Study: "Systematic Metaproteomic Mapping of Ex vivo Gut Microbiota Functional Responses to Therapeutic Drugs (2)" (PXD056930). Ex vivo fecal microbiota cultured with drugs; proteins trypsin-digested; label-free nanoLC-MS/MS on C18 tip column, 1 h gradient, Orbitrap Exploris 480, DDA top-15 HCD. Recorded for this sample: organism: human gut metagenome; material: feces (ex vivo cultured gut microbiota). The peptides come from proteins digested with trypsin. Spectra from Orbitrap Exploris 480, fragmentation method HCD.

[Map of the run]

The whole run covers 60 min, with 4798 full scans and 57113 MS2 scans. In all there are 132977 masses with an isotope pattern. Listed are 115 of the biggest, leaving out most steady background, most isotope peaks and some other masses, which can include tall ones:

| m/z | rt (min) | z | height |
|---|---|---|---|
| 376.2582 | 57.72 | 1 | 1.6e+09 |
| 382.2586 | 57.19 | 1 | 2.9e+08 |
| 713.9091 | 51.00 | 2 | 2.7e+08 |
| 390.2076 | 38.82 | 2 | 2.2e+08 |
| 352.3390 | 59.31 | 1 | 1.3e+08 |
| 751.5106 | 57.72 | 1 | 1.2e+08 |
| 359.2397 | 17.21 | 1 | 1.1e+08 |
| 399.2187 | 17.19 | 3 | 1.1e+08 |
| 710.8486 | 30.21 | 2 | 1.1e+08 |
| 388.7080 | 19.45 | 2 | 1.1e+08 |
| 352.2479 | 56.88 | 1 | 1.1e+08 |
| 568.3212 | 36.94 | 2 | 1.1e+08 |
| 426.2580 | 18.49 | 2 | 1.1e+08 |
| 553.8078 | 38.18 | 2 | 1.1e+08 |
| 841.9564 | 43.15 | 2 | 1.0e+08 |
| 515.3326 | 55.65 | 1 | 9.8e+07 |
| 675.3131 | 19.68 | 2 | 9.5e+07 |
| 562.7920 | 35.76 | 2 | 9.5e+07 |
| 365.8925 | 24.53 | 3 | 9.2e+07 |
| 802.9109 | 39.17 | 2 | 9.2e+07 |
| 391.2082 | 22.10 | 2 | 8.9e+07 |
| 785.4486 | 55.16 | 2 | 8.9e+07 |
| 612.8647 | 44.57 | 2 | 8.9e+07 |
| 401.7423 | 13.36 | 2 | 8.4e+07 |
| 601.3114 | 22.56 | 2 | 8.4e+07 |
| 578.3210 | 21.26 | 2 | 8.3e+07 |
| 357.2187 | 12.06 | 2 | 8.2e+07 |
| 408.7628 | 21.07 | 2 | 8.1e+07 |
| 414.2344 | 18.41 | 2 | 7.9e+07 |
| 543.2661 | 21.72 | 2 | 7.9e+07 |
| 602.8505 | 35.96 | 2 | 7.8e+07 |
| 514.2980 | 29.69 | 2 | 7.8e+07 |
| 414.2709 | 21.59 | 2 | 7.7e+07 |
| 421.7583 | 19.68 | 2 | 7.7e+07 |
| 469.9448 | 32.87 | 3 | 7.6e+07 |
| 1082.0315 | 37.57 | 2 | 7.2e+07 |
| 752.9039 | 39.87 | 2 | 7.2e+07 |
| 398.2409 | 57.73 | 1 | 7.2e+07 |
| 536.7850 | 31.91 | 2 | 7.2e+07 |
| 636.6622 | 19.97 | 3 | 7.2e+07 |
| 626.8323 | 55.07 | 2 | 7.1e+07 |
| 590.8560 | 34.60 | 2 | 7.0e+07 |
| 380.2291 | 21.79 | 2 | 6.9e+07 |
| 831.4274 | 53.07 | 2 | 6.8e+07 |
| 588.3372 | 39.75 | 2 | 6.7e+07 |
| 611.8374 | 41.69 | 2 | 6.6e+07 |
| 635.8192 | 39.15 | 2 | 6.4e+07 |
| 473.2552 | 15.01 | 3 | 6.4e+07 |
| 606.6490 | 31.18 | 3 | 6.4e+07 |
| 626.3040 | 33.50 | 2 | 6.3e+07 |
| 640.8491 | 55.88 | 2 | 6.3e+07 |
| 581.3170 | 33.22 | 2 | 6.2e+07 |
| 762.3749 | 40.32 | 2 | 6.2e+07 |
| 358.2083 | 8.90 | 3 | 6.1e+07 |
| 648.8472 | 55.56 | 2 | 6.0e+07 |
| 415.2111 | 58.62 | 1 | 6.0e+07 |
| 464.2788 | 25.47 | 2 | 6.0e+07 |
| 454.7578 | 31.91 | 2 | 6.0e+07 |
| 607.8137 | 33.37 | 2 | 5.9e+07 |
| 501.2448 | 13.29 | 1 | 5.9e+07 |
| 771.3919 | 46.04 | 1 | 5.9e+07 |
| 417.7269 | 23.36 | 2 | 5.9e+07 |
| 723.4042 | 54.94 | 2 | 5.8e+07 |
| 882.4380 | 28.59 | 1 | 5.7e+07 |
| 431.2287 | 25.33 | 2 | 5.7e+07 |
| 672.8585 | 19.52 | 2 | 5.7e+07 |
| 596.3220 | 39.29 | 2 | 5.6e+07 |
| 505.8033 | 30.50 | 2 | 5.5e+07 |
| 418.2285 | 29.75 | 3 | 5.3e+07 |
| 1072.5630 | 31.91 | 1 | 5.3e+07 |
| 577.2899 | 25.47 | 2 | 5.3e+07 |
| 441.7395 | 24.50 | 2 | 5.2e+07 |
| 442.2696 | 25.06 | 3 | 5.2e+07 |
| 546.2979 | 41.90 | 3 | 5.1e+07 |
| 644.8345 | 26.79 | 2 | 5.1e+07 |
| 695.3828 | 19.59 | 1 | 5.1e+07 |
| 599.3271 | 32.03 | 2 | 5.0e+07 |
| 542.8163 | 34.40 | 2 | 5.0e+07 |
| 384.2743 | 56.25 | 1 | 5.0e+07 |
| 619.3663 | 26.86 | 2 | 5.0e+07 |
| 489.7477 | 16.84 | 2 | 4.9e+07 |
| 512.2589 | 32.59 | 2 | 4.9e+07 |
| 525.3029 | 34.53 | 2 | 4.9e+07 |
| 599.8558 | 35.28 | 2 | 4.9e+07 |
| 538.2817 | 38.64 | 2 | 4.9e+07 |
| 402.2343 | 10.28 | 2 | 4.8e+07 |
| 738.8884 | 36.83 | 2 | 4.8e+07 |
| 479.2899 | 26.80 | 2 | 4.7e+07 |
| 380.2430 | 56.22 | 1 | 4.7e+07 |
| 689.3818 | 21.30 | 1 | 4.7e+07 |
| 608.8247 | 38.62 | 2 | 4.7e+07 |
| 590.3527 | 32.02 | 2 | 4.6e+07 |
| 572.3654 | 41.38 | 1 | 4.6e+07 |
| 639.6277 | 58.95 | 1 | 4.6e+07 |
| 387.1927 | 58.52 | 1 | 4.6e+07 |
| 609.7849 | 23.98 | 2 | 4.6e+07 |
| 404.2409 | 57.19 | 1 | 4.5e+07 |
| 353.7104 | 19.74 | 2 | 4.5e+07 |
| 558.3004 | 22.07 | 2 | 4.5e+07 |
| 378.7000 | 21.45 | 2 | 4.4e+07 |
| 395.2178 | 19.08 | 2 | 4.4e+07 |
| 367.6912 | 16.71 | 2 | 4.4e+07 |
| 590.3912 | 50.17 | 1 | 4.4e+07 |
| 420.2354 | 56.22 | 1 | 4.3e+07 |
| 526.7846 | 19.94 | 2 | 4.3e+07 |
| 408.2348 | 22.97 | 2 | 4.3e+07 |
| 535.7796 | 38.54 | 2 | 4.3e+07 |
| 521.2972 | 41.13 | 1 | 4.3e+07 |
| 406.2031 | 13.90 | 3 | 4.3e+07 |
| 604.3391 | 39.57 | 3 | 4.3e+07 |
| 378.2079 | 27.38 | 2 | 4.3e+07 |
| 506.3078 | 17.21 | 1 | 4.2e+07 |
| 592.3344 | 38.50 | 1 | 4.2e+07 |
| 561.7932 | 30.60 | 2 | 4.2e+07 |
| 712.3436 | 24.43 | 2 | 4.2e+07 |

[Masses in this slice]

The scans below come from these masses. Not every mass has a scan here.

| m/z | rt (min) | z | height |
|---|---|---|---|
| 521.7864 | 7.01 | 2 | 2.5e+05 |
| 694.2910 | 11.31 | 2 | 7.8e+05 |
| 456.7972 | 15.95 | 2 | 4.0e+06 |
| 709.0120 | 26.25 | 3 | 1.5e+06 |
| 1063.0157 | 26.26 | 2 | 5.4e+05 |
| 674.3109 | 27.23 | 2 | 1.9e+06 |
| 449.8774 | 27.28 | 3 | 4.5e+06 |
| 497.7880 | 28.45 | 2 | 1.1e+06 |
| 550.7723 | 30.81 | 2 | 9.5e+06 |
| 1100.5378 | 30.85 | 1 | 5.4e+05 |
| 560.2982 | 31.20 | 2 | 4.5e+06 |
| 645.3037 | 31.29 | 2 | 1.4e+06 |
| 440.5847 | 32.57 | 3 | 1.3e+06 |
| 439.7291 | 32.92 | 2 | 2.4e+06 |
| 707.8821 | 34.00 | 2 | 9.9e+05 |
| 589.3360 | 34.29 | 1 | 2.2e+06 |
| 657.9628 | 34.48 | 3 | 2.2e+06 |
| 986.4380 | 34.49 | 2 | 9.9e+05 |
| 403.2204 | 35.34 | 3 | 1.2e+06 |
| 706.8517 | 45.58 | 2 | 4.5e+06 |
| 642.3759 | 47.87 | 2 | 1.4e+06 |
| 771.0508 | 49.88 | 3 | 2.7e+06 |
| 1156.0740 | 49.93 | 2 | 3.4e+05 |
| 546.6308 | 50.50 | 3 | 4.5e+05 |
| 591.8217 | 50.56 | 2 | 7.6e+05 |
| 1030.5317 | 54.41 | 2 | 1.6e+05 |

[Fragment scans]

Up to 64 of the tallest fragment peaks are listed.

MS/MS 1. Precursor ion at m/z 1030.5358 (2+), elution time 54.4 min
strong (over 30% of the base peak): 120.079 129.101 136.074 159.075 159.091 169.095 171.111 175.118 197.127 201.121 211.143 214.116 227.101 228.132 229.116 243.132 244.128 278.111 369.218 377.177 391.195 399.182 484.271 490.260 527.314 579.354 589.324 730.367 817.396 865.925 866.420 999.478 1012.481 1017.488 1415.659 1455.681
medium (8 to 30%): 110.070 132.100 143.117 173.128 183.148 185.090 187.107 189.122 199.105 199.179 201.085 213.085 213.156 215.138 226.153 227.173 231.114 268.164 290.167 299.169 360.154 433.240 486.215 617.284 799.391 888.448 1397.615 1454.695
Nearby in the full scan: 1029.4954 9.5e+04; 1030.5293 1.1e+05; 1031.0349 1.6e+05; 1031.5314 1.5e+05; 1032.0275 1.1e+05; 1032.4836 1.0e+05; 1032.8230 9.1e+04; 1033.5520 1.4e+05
Sequence: unknown

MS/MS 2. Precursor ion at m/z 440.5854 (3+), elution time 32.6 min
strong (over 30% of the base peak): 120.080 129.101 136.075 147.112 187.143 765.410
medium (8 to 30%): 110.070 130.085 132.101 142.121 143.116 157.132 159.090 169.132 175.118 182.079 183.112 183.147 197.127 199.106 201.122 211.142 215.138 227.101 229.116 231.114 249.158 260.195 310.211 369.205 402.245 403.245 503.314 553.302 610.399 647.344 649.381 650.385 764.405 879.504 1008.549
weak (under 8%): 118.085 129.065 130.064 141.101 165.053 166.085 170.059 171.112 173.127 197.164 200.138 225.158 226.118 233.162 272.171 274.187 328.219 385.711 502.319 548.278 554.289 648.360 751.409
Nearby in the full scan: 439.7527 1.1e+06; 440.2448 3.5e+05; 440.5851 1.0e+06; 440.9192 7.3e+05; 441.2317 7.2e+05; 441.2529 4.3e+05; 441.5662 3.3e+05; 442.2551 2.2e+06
Sequence: ITPEKVNFMLK
Confidence in the match: firm
Other candidates: none in contention
Marked peaks: 147.112: y1, 260.195: y2, 751.409: y6, 879.504: y7, 1008.549: y8, 553.302: y9^2, 369.205: y9^3, 215.138: b2, 129.101: y1-18, 130.085: y1-17, 197.127: b2-18, 650.385: b6-18, 765.410: b7-17, 187.143: a2, 120.080: imm. F

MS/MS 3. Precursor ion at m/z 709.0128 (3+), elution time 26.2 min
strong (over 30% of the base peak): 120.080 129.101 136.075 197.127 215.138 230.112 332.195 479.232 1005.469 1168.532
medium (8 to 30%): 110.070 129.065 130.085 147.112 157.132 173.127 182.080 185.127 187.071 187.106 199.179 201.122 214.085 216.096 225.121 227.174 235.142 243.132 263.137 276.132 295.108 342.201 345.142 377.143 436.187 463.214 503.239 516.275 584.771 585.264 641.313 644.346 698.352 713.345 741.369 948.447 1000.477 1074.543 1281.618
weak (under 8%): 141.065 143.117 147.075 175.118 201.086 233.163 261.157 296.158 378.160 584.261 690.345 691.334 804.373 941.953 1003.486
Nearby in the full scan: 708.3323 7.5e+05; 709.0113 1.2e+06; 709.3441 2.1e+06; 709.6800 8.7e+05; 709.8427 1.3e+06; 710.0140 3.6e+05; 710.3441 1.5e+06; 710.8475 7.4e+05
Sequence: EIADNTSILYGGSC(+57.02)KPSNAK
Confidence in the match: good
Other candidates: none in contention
Marked peaks: 147.112: y1, 516.275: y5, 948.447: y9, 1005.469: y10, 503.239: y10^2, 1168.532: y11, 584.771: y11^2, 1281.618: y12, 641.313: y12^2, 741.369: y14^2, 941.953: y18^2, 243.132: b2, 129.101: y1-18, 130.085: y1-17, 201.122: y2-17, 225.121: b2-18, 296.158: b3-18, 215.138: a2, 157.132: internal-IA-28, 185.127: internal-IA, 187.071: internal-AD, 199.179: internal-IL-28, 216.096: internal-NT, 227.174: internal-IL, 136.075: imm. Y

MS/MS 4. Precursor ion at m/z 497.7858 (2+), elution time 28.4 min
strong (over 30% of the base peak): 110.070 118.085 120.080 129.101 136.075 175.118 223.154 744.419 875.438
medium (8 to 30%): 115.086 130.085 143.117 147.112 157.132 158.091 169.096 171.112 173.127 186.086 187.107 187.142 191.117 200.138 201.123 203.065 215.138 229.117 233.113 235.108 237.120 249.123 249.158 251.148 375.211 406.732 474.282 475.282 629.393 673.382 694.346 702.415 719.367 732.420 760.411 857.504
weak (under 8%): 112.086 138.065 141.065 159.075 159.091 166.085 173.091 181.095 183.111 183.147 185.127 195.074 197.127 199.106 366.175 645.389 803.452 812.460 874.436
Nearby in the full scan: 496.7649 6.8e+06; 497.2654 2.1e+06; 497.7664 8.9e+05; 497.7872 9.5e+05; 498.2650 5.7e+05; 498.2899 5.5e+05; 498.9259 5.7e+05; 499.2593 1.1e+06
Sequence: HLDIIIDR
Confidence in the match: good
Other candidates: none in contention
Marked peaks: 175.118: y1, 629.393: y5, 744.419: y6, 857.504: y7, 251.148: b2, 366.175: b3, 158.091: y1-17, 223.154: a2, 110.070: imm. H, 112.086: imm. R-17

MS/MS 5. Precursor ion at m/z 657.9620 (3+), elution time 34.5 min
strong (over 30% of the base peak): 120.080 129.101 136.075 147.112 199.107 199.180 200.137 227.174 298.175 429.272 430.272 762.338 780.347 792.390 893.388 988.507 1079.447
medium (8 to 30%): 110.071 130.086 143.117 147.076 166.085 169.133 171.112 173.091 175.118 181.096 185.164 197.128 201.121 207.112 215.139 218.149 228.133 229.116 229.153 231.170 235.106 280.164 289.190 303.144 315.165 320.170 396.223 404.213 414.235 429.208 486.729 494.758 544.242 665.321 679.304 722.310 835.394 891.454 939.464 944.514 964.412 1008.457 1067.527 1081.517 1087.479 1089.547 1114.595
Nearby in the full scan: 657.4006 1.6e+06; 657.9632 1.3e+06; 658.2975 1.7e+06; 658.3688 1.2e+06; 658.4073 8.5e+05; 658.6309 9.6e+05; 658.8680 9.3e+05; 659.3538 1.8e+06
Sequence: YRPETDMADLDNFDAAK
Confidence in the match: firm
Other candidates: none in contention
Marked peaks: 147.112: y1, 218.149: y2, 404.213: y4, 665.321: y6, 780.347: y7, 1008.457: y9, 320.170: b2, 762.338: b6, 964.412: b8, 1079.447: b9, 129.101: y1-18, 130.086: y1-17, 200.137: y2-18, 201.121: y2-17, 303.144: b2-17, 120.080: imm. F, 136.075: imm. Y

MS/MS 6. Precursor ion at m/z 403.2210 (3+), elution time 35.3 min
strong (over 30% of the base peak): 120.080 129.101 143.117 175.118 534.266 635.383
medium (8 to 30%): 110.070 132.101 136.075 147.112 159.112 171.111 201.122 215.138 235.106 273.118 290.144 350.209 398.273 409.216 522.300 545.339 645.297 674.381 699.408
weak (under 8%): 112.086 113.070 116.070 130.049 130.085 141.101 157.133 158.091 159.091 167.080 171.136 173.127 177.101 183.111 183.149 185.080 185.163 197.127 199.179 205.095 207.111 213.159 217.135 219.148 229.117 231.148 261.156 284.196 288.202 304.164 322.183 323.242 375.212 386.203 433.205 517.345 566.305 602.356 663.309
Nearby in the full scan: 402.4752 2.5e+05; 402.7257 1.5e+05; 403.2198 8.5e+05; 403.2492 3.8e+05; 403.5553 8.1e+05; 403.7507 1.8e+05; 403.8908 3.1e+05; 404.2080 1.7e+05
Sequence: KLVGFEMIDR
Confidence in the match: firm
Other candidates: none in contention
Marked peaks: 175.118: y1, 290.144: y2, 534.266: y4, 663.309: y5, 398.273: b4, 545.339: b5, 674.381: b6, 158.091: y1-17, 273.118: y2-17, 386.203: y3-17, 645.297: y5-18, 323.242: b3-18, 517.345: a5, 304.164: internal-VGF, 433.205: internal-VGFE, 112.086: imm. R-17, 120.080: imm. F

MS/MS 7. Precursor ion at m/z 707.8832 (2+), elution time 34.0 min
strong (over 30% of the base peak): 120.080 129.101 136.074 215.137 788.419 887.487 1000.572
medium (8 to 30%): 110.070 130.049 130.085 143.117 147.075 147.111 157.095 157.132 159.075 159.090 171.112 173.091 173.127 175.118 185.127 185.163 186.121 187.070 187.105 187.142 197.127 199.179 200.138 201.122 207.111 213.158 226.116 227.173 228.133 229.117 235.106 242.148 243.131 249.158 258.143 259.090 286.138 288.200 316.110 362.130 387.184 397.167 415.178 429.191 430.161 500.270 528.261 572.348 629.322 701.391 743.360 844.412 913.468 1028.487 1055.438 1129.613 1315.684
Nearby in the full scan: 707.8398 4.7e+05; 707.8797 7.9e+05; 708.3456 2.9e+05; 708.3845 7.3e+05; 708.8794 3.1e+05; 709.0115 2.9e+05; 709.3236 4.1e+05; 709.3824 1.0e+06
Sequence: VGEEIVSEGAGLVR
Confidence in the match: firm
Other candidates: none in contention
Marked peaks: 175.118: y1, 572.348: y6, 701.391: y7, 788.419: y8, 887.487: y9, 1000.572: y10, 1129.613: y11, 1315.684: y13, 157.095: b2, 286.138: b3, 415.178: b4, 528.261: b5, 1028.487: b11, 397.167: b4-18, 129.101: a2, 258.143: a3, 387.184: a4, 500.270: a5, 143.117: internal-GL-28, 159.075: internal-GE-28, 171.112: internal-GL, 185.163: internal-IV-28, 187.070: internal-GE, 187.105: internal-VS, 213.158: internal-IV, 215.137: internal-EI-28, 242.148: internal-AGL, 243.131: internal-EI, 259.090: internal-EE, 316.110: internal-GEE

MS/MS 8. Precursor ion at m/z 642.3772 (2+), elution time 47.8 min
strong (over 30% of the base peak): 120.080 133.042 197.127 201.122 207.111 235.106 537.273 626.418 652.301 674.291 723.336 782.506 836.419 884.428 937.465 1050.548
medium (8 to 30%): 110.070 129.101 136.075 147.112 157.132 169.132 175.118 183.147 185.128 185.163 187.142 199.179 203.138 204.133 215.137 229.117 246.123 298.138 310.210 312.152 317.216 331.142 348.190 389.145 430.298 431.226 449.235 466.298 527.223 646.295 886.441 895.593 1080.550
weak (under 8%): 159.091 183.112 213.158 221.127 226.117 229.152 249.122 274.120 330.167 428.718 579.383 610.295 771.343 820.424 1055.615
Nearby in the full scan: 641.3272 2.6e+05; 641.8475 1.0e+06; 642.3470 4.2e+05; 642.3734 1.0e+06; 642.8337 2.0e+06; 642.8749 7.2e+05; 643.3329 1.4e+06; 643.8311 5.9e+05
Sequence: DLC(+57.02)IGVPVILGK
Confidence in the match: tentative
Other candidates: DIC(+57.02)IGVPVILGK (tentative)
Mass alone cannot separate the I and L versions.
Marked peaks for the leading candidate: 147.112: y1, 204.133: y2, 317.216: y3, 430.298: y4, 626.418: y6, 782.506: y8, 895.593: y9, 1055.615: y10, 229.117: b2, 389.145: b3, 129.101: y1-18, 836.419: b8-18, 201.122: a2, 310.210: internal-PVI, 331.142: internal-C(+57.02)IG, 133.042: imm. C(cam)

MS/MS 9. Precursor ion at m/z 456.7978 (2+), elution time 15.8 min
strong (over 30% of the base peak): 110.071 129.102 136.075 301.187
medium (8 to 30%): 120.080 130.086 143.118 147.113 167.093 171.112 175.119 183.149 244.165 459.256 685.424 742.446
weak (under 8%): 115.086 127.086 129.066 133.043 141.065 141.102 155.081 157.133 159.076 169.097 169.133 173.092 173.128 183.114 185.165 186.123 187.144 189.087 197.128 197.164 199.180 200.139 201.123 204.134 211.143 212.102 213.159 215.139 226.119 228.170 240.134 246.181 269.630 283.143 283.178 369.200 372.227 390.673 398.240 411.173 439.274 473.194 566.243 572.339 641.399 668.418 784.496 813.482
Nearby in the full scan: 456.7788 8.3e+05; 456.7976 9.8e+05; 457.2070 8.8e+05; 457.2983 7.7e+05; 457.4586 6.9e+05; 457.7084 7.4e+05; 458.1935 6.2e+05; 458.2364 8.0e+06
Sequence: KVLLSAPGK
Confidence in the match: firm
Other candidates: none in contention
Marked peaks: 147.113: y1, 204.134: y2, 301.187: y3, 372.227: y4, 459.256: y5, 572.339: y6, 685.424: y7, 784.496: y8, 228.170: b2, 129.102: y1-18, 130.086: y1-17, 186.123: y2-18, 283.178: y3-18, 211.143: b2-17, 226.119: internal-APG

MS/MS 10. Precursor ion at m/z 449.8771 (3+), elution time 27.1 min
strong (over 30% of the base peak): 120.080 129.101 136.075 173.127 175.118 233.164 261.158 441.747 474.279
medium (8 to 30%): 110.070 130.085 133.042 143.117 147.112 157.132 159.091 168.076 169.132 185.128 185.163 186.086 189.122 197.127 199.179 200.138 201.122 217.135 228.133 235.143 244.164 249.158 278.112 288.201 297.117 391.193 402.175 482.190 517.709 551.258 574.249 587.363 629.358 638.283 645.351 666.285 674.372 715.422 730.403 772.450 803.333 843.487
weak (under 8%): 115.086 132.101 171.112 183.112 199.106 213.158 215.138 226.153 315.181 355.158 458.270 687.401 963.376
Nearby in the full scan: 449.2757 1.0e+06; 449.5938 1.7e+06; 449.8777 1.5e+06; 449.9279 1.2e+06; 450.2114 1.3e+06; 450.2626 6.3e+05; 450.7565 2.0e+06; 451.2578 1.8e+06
Sequence: SLLAC(+57.02)HDFC(+57.02)PK
Confidence in the match: firm
Other candidates: none in contention
Marked peaks: 147.112: y1, 244.164: y2, 551.258: y4, 666.285: y5, 402.175: y6^2, 963.376: y7, 482.190: y7^2, 517.709: y8^2, 574.249: y9^2, 201.122: b2, 129.101: y1-18, 130.085: y1-17, 226.153: y2-18, 183.112: b2-18, 173.127: a2, 110.070: imm. H, 120.080: imm. F, 133.042: imm. C(cam)

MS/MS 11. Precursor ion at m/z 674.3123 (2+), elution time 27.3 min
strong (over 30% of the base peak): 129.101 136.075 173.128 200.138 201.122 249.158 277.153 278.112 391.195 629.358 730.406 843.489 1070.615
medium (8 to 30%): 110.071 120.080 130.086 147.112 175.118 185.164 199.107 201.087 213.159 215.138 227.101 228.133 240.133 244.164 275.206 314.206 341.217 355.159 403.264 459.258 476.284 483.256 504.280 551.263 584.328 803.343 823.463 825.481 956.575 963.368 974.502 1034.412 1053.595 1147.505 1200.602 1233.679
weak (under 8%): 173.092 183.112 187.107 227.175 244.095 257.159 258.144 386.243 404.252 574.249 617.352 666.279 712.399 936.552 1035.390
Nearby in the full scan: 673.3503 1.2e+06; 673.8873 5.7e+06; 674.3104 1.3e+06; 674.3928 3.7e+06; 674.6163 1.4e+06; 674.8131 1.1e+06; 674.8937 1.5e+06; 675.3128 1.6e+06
The same neutral mass as scan 10, at another charge and at about the same time. Recurring here: that scan's b2, y1, y2, y4, y5, y7 and y9^2.
Sequence: SLLAC(+57.02)HDFC(+57.02)PK
Confidence in the match: firm
Other candidates: none in contention
Marked peaks: 147.112: y1, 244.164: y2, 551.263: y4, 666.279: y5, 803.343: y6, 963.368: y7, 1034.412: y8, 1147.505: y9, 574.249: y9^2, 201.122: b2, 314.206: b3, 129.101: y1-18, 130.086: y1-17, 183.112: b2-18, 173.128: a2, 110.071: imm. H, 120.080: imm. F

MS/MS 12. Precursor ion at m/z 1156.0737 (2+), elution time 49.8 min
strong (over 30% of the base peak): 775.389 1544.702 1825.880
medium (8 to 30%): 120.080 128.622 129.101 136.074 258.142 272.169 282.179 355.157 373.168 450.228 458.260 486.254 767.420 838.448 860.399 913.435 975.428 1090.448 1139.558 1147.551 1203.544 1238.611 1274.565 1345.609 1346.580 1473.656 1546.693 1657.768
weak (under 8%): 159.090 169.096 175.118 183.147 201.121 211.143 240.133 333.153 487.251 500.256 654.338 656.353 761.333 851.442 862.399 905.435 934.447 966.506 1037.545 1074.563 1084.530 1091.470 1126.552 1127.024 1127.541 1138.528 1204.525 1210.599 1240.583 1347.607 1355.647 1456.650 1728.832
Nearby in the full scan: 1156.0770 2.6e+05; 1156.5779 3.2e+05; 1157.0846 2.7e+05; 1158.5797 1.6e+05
Sequence: KEDIPALAQAALDDVC(+57.02)TGGNPR
Confidence in the match: firm
Other candidates: none in contention
Marked peaks: 175.118: y1, 272.169: y2, 500.256: y5, 761.333: y7, 860.399: y8, 975.428: y9, 1090.448: y10, 1203.544: y11, 1274.565: y12, 1345.609: y13, 1473.656: y14, 1544.702: y15, 1657.768: y16, 1728.832: y17, 1825.880: y18, 913.435: y18^2, 258.142: b2, 373.168: b3, 486.254: b4, 654.338: b6, 767.420: b7, 838.448: b8, 966.506: b9, 1037.545: b10, 1456.650: y14-17, 240.133: b2-18, 355.157: b3-18, 458.260: a4, 1147.551: precursor-17^2, 169.096: internal-PA, 183.147: internal-IP-28, 211.143: internal-IP, 282.179: internal-IPA

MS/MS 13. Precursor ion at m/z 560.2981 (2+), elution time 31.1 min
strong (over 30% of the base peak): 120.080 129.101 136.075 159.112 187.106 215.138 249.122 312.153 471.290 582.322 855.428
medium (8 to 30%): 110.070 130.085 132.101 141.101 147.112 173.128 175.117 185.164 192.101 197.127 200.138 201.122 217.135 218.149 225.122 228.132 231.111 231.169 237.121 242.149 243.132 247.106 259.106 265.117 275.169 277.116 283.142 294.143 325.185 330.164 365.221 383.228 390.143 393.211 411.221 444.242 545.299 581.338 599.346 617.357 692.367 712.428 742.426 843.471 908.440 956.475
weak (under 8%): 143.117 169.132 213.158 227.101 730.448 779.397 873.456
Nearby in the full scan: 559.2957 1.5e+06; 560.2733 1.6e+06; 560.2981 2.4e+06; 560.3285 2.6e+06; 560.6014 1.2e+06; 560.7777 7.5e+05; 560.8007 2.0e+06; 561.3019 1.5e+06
Sequence: EFMIQPVGAK
Confidence in the match: firm
Other candidates: none in contention
Marked peaks: 147.112: y1, 218.149: y2, 275.169: y3, 471.290: y5, 599.346: y6, 712.428: y7, 843.471: y8, 277.116: b2, 129.101: y1-18, 130.085: y1-17, 200.138: y2-18, 201.122: y2-17, 582.322: y6-17, 259.106: b2-18, 390.143: b3-18, 249.122: a2, 228.132: internal-VGA, 325.185: internal-QPV, 120.080: imm. F

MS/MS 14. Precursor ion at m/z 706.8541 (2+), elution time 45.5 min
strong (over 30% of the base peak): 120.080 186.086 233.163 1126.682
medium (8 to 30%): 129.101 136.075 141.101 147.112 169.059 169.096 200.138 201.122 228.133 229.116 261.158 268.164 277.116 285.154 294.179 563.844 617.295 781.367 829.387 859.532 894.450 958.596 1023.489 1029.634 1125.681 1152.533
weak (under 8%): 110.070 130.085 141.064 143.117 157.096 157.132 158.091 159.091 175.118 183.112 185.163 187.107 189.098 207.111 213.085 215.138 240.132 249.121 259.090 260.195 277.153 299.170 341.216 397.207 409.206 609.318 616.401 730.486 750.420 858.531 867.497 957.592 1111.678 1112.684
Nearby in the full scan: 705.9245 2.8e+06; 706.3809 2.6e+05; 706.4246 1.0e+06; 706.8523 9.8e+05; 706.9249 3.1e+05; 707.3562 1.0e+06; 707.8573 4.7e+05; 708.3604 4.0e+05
Sequence: no peptide assigned

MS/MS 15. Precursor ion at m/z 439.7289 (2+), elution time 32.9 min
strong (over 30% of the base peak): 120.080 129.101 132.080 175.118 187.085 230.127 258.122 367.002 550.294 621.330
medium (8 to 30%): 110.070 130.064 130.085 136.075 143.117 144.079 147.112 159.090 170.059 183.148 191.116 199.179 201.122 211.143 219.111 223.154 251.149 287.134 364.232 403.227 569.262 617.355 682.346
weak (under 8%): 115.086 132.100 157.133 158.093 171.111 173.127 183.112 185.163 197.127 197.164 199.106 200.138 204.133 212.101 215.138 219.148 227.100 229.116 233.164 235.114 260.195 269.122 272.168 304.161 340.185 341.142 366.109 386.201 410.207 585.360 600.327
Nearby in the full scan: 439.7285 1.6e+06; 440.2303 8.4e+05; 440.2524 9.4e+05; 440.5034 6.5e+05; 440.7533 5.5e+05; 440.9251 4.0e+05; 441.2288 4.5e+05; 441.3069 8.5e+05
Sequence: AWAFVER
Confidence in the match: firm
Other candidates: none in contention
Marked peaks: 175.118: y1, 304.161: y2, 403.227: y3, 550.294: y4, 621.330: y5, 258.122: b2, 158.093: y1-17, 287.134: y2-17, 386.201: y3-17, 230.127: a2, 120.080: imm. F, 159.090: imm. W

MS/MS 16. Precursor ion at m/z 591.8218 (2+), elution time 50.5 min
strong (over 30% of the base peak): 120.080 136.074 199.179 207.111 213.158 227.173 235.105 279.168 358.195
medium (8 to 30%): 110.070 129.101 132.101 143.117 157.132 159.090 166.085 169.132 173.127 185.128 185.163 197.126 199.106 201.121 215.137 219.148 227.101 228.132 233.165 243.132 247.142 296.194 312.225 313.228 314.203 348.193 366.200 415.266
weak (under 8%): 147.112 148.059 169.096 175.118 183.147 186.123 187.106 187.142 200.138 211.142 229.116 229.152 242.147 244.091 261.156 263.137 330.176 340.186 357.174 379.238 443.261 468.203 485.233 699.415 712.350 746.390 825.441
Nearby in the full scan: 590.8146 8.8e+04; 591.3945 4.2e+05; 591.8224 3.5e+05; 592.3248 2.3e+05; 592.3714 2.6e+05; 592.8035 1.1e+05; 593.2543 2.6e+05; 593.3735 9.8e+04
Sequence: AGLNEINLPEL
Confidence in the match: fair
Other candidates: none in contention
Marked peaks: 132.101: y1, 358.195: y3, 242.147: b3, 485.233: b5, 712.350: b7, 825.441: b8, 243.132: y2-18, 340.186: y3-18, 468.203: b5-17

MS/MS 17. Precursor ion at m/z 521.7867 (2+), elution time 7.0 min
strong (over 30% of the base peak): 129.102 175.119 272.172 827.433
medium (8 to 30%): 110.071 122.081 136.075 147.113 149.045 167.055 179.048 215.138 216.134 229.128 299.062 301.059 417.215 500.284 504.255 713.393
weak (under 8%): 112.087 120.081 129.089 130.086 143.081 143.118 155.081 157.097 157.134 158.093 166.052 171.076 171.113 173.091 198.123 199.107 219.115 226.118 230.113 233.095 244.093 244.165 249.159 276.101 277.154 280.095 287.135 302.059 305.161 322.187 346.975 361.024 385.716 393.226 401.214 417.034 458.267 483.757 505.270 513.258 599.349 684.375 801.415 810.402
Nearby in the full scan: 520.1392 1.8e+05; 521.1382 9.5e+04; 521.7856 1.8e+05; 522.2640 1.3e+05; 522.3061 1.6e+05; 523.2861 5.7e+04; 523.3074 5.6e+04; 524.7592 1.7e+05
Sequence: SKNNVVEPR
Confidence in the match: firm
Other candidates: none in contention
Marked peaks: 175.119: y1, 272.172: y2, 401.214: y3, 500.284: y4, 599.349: y5, 713.393: y6, 827.433: y7, 216.134: b2, 158.093: y1-17, 810.402: y7-17, 198.123: b2-18, 199.107: b2-17, 112.087: imm. R-17

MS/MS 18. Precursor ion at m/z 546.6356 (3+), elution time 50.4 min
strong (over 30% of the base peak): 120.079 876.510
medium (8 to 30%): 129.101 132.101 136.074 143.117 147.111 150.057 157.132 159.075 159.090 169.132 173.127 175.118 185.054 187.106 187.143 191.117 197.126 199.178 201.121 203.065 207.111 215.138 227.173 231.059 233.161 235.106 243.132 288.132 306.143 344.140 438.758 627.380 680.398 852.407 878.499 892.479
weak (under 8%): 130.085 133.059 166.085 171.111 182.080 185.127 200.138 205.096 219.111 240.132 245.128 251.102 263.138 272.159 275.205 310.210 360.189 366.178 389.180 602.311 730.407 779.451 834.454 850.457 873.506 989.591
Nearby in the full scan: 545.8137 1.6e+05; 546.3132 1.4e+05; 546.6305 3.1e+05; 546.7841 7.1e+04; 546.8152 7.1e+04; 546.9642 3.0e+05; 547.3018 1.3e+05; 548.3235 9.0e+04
Sequence: DDIASFLPVYLEKK
Confidence in the match: good
Other candidates: none in contention
Marked peaks: 147.111: y1, 275.205: y2, 779.451: y6, 876.510: y7, 438.758: y7^2, 989.591: y8, 231.059: b2, 344.140: b3, 129.101: y1-18, 130.085: y1-17, 203.065: a2, 272.159: internal-IAS, 288.132: internal-ASF-18, 306.143: internal-ASF, 310.210: internal-LPV, 360.189: internal-PVY, 602.311: internal-PVYLE, 730.407: internal-PVYLEK, 120.079: imm. F, 136.074: imm. Y

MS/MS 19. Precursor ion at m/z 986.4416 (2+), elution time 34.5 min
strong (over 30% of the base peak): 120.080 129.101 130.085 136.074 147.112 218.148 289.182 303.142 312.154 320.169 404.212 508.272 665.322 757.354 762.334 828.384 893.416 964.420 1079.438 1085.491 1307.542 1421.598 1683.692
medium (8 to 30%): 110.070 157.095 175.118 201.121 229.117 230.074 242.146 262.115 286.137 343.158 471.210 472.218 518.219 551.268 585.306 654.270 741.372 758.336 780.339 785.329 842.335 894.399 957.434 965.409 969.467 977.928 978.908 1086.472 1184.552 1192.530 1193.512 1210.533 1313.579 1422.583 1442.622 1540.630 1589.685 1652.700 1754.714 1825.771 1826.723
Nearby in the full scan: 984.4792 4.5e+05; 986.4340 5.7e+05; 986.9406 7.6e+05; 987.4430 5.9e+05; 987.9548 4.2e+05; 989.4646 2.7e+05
The same neutral mass as scan 5, at another charge and at about the same time. Recurring here: scan 5's b6, b8, b9, y1, y2, y4, y6 and y7.
Sequence: YRPETDMADLDNFDAAK
Confidence in the match: firm
Other candidates: none in contention
Marked peaks: 147.112: y1, 218.148: y2, 289.182: y3, 404.212: y4, 551.268: y5, 665.322: y6, 780.339: y7, 893.416: y8, 1210.533: y11, 1652.700: y15, 320.169: b2, 762.334: b6, 964.420: b8, 1079.438: b9, 1192.530: b10, 1307.542: b11, 654.270: b11^2, 1421.598: b12, 1683.692: b14, 842.335: b14^2, 1754.714: b15, 1825.771: b16, 129.101: y1-18, 130.085: y1-17, 201.121: y2-17, 1193.512: y11-17, 303.142: b2-17, 977.928: precursor-17^2, 229.117: internal-DL, 230.074: internal-DN, 262.115: internal-NF, 343.158: internal-LDN, 120.080: imm. F, 136.074: imm. Y

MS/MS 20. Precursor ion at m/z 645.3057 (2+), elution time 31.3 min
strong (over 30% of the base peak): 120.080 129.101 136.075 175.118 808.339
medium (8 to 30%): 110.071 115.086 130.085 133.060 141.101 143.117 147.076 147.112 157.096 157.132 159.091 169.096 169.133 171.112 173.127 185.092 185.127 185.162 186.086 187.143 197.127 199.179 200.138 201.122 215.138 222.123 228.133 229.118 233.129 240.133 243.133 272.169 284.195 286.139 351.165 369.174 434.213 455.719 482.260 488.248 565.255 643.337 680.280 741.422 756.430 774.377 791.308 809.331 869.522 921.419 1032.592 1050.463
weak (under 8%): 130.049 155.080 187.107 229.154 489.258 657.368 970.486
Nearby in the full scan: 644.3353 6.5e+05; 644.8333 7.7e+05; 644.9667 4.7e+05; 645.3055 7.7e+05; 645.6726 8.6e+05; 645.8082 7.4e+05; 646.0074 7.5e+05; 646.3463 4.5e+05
Sequence: (-17.03)-QKELQDMMQR
Confidence in the match: firm
Other candidates: none in contention
Marked peaks: 175.118: y1, 434.213: y3, 565.255: y4, 680.280: y5, 808.339: y6, 921.419: y7, 1050.463: y8, 240.133: b2, 369.174: b3, 482.260: b4, 791.308: y6-17, 222.123: b2-18, 351.165: b3-18

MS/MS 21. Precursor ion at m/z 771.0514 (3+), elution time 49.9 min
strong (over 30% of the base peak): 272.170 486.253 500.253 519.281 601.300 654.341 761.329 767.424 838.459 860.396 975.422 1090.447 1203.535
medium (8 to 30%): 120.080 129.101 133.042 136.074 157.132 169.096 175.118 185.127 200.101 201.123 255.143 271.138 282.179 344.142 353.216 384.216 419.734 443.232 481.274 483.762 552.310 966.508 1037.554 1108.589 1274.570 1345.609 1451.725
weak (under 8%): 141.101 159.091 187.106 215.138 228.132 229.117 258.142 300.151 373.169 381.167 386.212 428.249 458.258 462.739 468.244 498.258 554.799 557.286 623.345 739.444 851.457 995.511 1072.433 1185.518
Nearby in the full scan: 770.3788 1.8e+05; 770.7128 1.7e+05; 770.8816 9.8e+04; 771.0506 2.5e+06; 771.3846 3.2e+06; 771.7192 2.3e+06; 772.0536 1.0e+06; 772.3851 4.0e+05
Same neutral mass as scan 12, at another charge and at about the same time. Shared peaks include scan 12's y5, y7, y8, y9, y10, y11, y12 and y13.
Sequence: KEDIPALAQAALDDVC(+57.02)TGGNPR
Confidence in the match: firm
Other candidates: none in contention
Marked peaks: 175.118: y1, 272.170: y2, 386.212: y3, 443.232: y4, 500.253: y5, 601.300: y6, 761.329: y7, 381.167: y7^2, 860.396: y8, 975.422: y9, 1090.447: y10, 1203.535: y11, 1274.570: y12, 1345.609: y13, 258.142: b2, 373.169: b3, 486.253: b4, 654.341: b6, 767.424: b7, 384.216: b7^2, 838.459: b8, 419.734: b8^2, 483.762: b9^2, 1037.554: b10, 519.281: b10^2, 1108.589: b11, 554.799: b11^2, 1451.725: b14, 255.143: y2-17, 1072.433: y10-18, 1185.518: y11-18, 468.244: b4-18, 458.258: a4, 141.101: internal-PA-28, 157.132: internal-AL-28, 169.096: internal-PA, 185.127: internal-AL, 200.101: internal-AQ, 201.123: internal-DI-28, 229.117: internal-DI, 271.138: internal-AQA, 282.179: internal-IPA, 300.151: internal-ALD, 344.142: internal-LDD, 353.216: internal-PALA, 481.274: internal-PALAQ, 552.310: internal-PALAQA, 133.042: imm. C(cam)

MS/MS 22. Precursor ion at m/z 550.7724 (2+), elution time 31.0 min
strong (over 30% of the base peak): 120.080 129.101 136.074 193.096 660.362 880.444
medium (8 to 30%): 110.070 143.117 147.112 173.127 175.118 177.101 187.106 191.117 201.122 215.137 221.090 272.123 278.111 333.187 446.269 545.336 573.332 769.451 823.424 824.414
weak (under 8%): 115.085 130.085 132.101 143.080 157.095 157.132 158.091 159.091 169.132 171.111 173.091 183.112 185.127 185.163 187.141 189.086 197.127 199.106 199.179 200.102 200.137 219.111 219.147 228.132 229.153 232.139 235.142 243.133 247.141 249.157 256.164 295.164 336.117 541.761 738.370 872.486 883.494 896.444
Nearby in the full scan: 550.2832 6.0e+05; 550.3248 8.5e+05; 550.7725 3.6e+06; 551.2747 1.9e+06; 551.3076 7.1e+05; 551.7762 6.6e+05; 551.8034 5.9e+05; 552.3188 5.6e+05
Sequence: YNYVDWIK
Confidence in the match: good
Other candidates: none in contention
Marked peaks: 147.112: y1, 446.269: y3, 660.362: y5, 823.424: y6, 278.111: b2, 129.101: y1-18, 130.085: y1-17, 541.761: precursor-18^2, 136.074: imm. Y, 159.091: imm. W

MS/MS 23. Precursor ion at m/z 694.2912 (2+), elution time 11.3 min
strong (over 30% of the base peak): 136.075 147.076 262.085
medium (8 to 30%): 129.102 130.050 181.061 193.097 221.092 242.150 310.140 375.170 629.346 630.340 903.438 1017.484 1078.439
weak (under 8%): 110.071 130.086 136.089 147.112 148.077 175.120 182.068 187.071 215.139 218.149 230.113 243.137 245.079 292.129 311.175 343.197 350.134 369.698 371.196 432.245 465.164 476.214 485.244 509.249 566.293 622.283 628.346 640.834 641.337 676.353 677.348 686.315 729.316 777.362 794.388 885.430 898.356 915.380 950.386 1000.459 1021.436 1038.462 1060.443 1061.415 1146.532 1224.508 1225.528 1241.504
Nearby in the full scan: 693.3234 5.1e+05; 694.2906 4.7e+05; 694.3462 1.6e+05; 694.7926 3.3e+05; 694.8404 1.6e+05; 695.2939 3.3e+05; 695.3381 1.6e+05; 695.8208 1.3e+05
Sequence: YGEDENNKQYQ
Confidence in the match: firm
Other candidates: none in contention
Marked peaks: 147.076: y1, 310.140: y2, 566.293: y4, 1224.508: y10, 221.092: b2, 350.134: b3, 465.164: b4, 950.386: b8, 1078.439: b9, 1241.504: b10, 130.050: y1-17, 292.129: y2-18, 1060.443: b9-18, 1061.415: b9-17, 193.097: a2, 187.071: internal-GE, 485.244: internal-NNKQ, 136.075: imm. Y

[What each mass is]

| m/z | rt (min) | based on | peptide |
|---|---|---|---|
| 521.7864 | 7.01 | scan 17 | SKNNVVEPR |
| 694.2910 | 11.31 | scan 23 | YGEDENNKQYQ |
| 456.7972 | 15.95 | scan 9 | KVLLSAPGK |
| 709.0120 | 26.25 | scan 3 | EIADNTSILYGGSC(+57.02)KPSNAK |
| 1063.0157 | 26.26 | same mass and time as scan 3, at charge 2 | EIADNTSILYGGSC(+57.02)KPSNAK |
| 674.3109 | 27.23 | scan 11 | SLLAC(+57.02)HDFC(+57.02)PK |
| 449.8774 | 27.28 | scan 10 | SLLAC(+57.02)HDFC(+57.02)PK |
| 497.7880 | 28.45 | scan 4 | HLDIIIDR |
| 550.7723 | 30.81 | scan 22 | YNYVDWIK |
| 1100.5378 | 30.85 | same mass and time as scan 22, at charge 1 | YNYVDWIK |
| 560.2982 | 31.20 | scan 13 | EFMIQPVGAK |
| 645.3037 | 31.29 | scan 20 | (-17.03)-QKELQDMMQR |
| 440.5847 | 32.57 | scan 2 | ITPEKVNFMLK |
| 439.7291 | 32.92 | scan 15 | AWAFVER |
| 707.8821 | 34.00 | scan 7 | VGEEIVSEGAGLVR |
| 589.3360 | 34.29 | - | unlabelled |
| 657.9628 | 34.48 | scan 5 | YRPETDMADLDNFDAAK |
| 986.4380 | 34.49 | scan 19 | YRPETDMADLDNFDAAK |
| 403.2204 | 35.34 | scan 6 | KLVGFEMIDR |
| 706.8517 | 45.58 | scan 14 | unlabelled |
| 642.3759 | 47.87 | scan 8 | DLC(+57.02)IGVPVILGK (I or L uncertain) |
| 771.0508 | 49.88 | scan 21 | KEDIPALAQAALDDVC(+57.02)TGGNPR |
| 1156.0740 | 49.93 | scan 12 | KEDIPALAQAALDDVC(+57.02)TGGNPR |
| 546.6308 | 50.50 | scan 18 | DDIASFLPVYLEKK |
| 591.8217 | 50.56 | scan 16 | AGLNEINLPEL (uncertain) |
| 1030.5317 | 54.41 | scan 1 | unlabelled |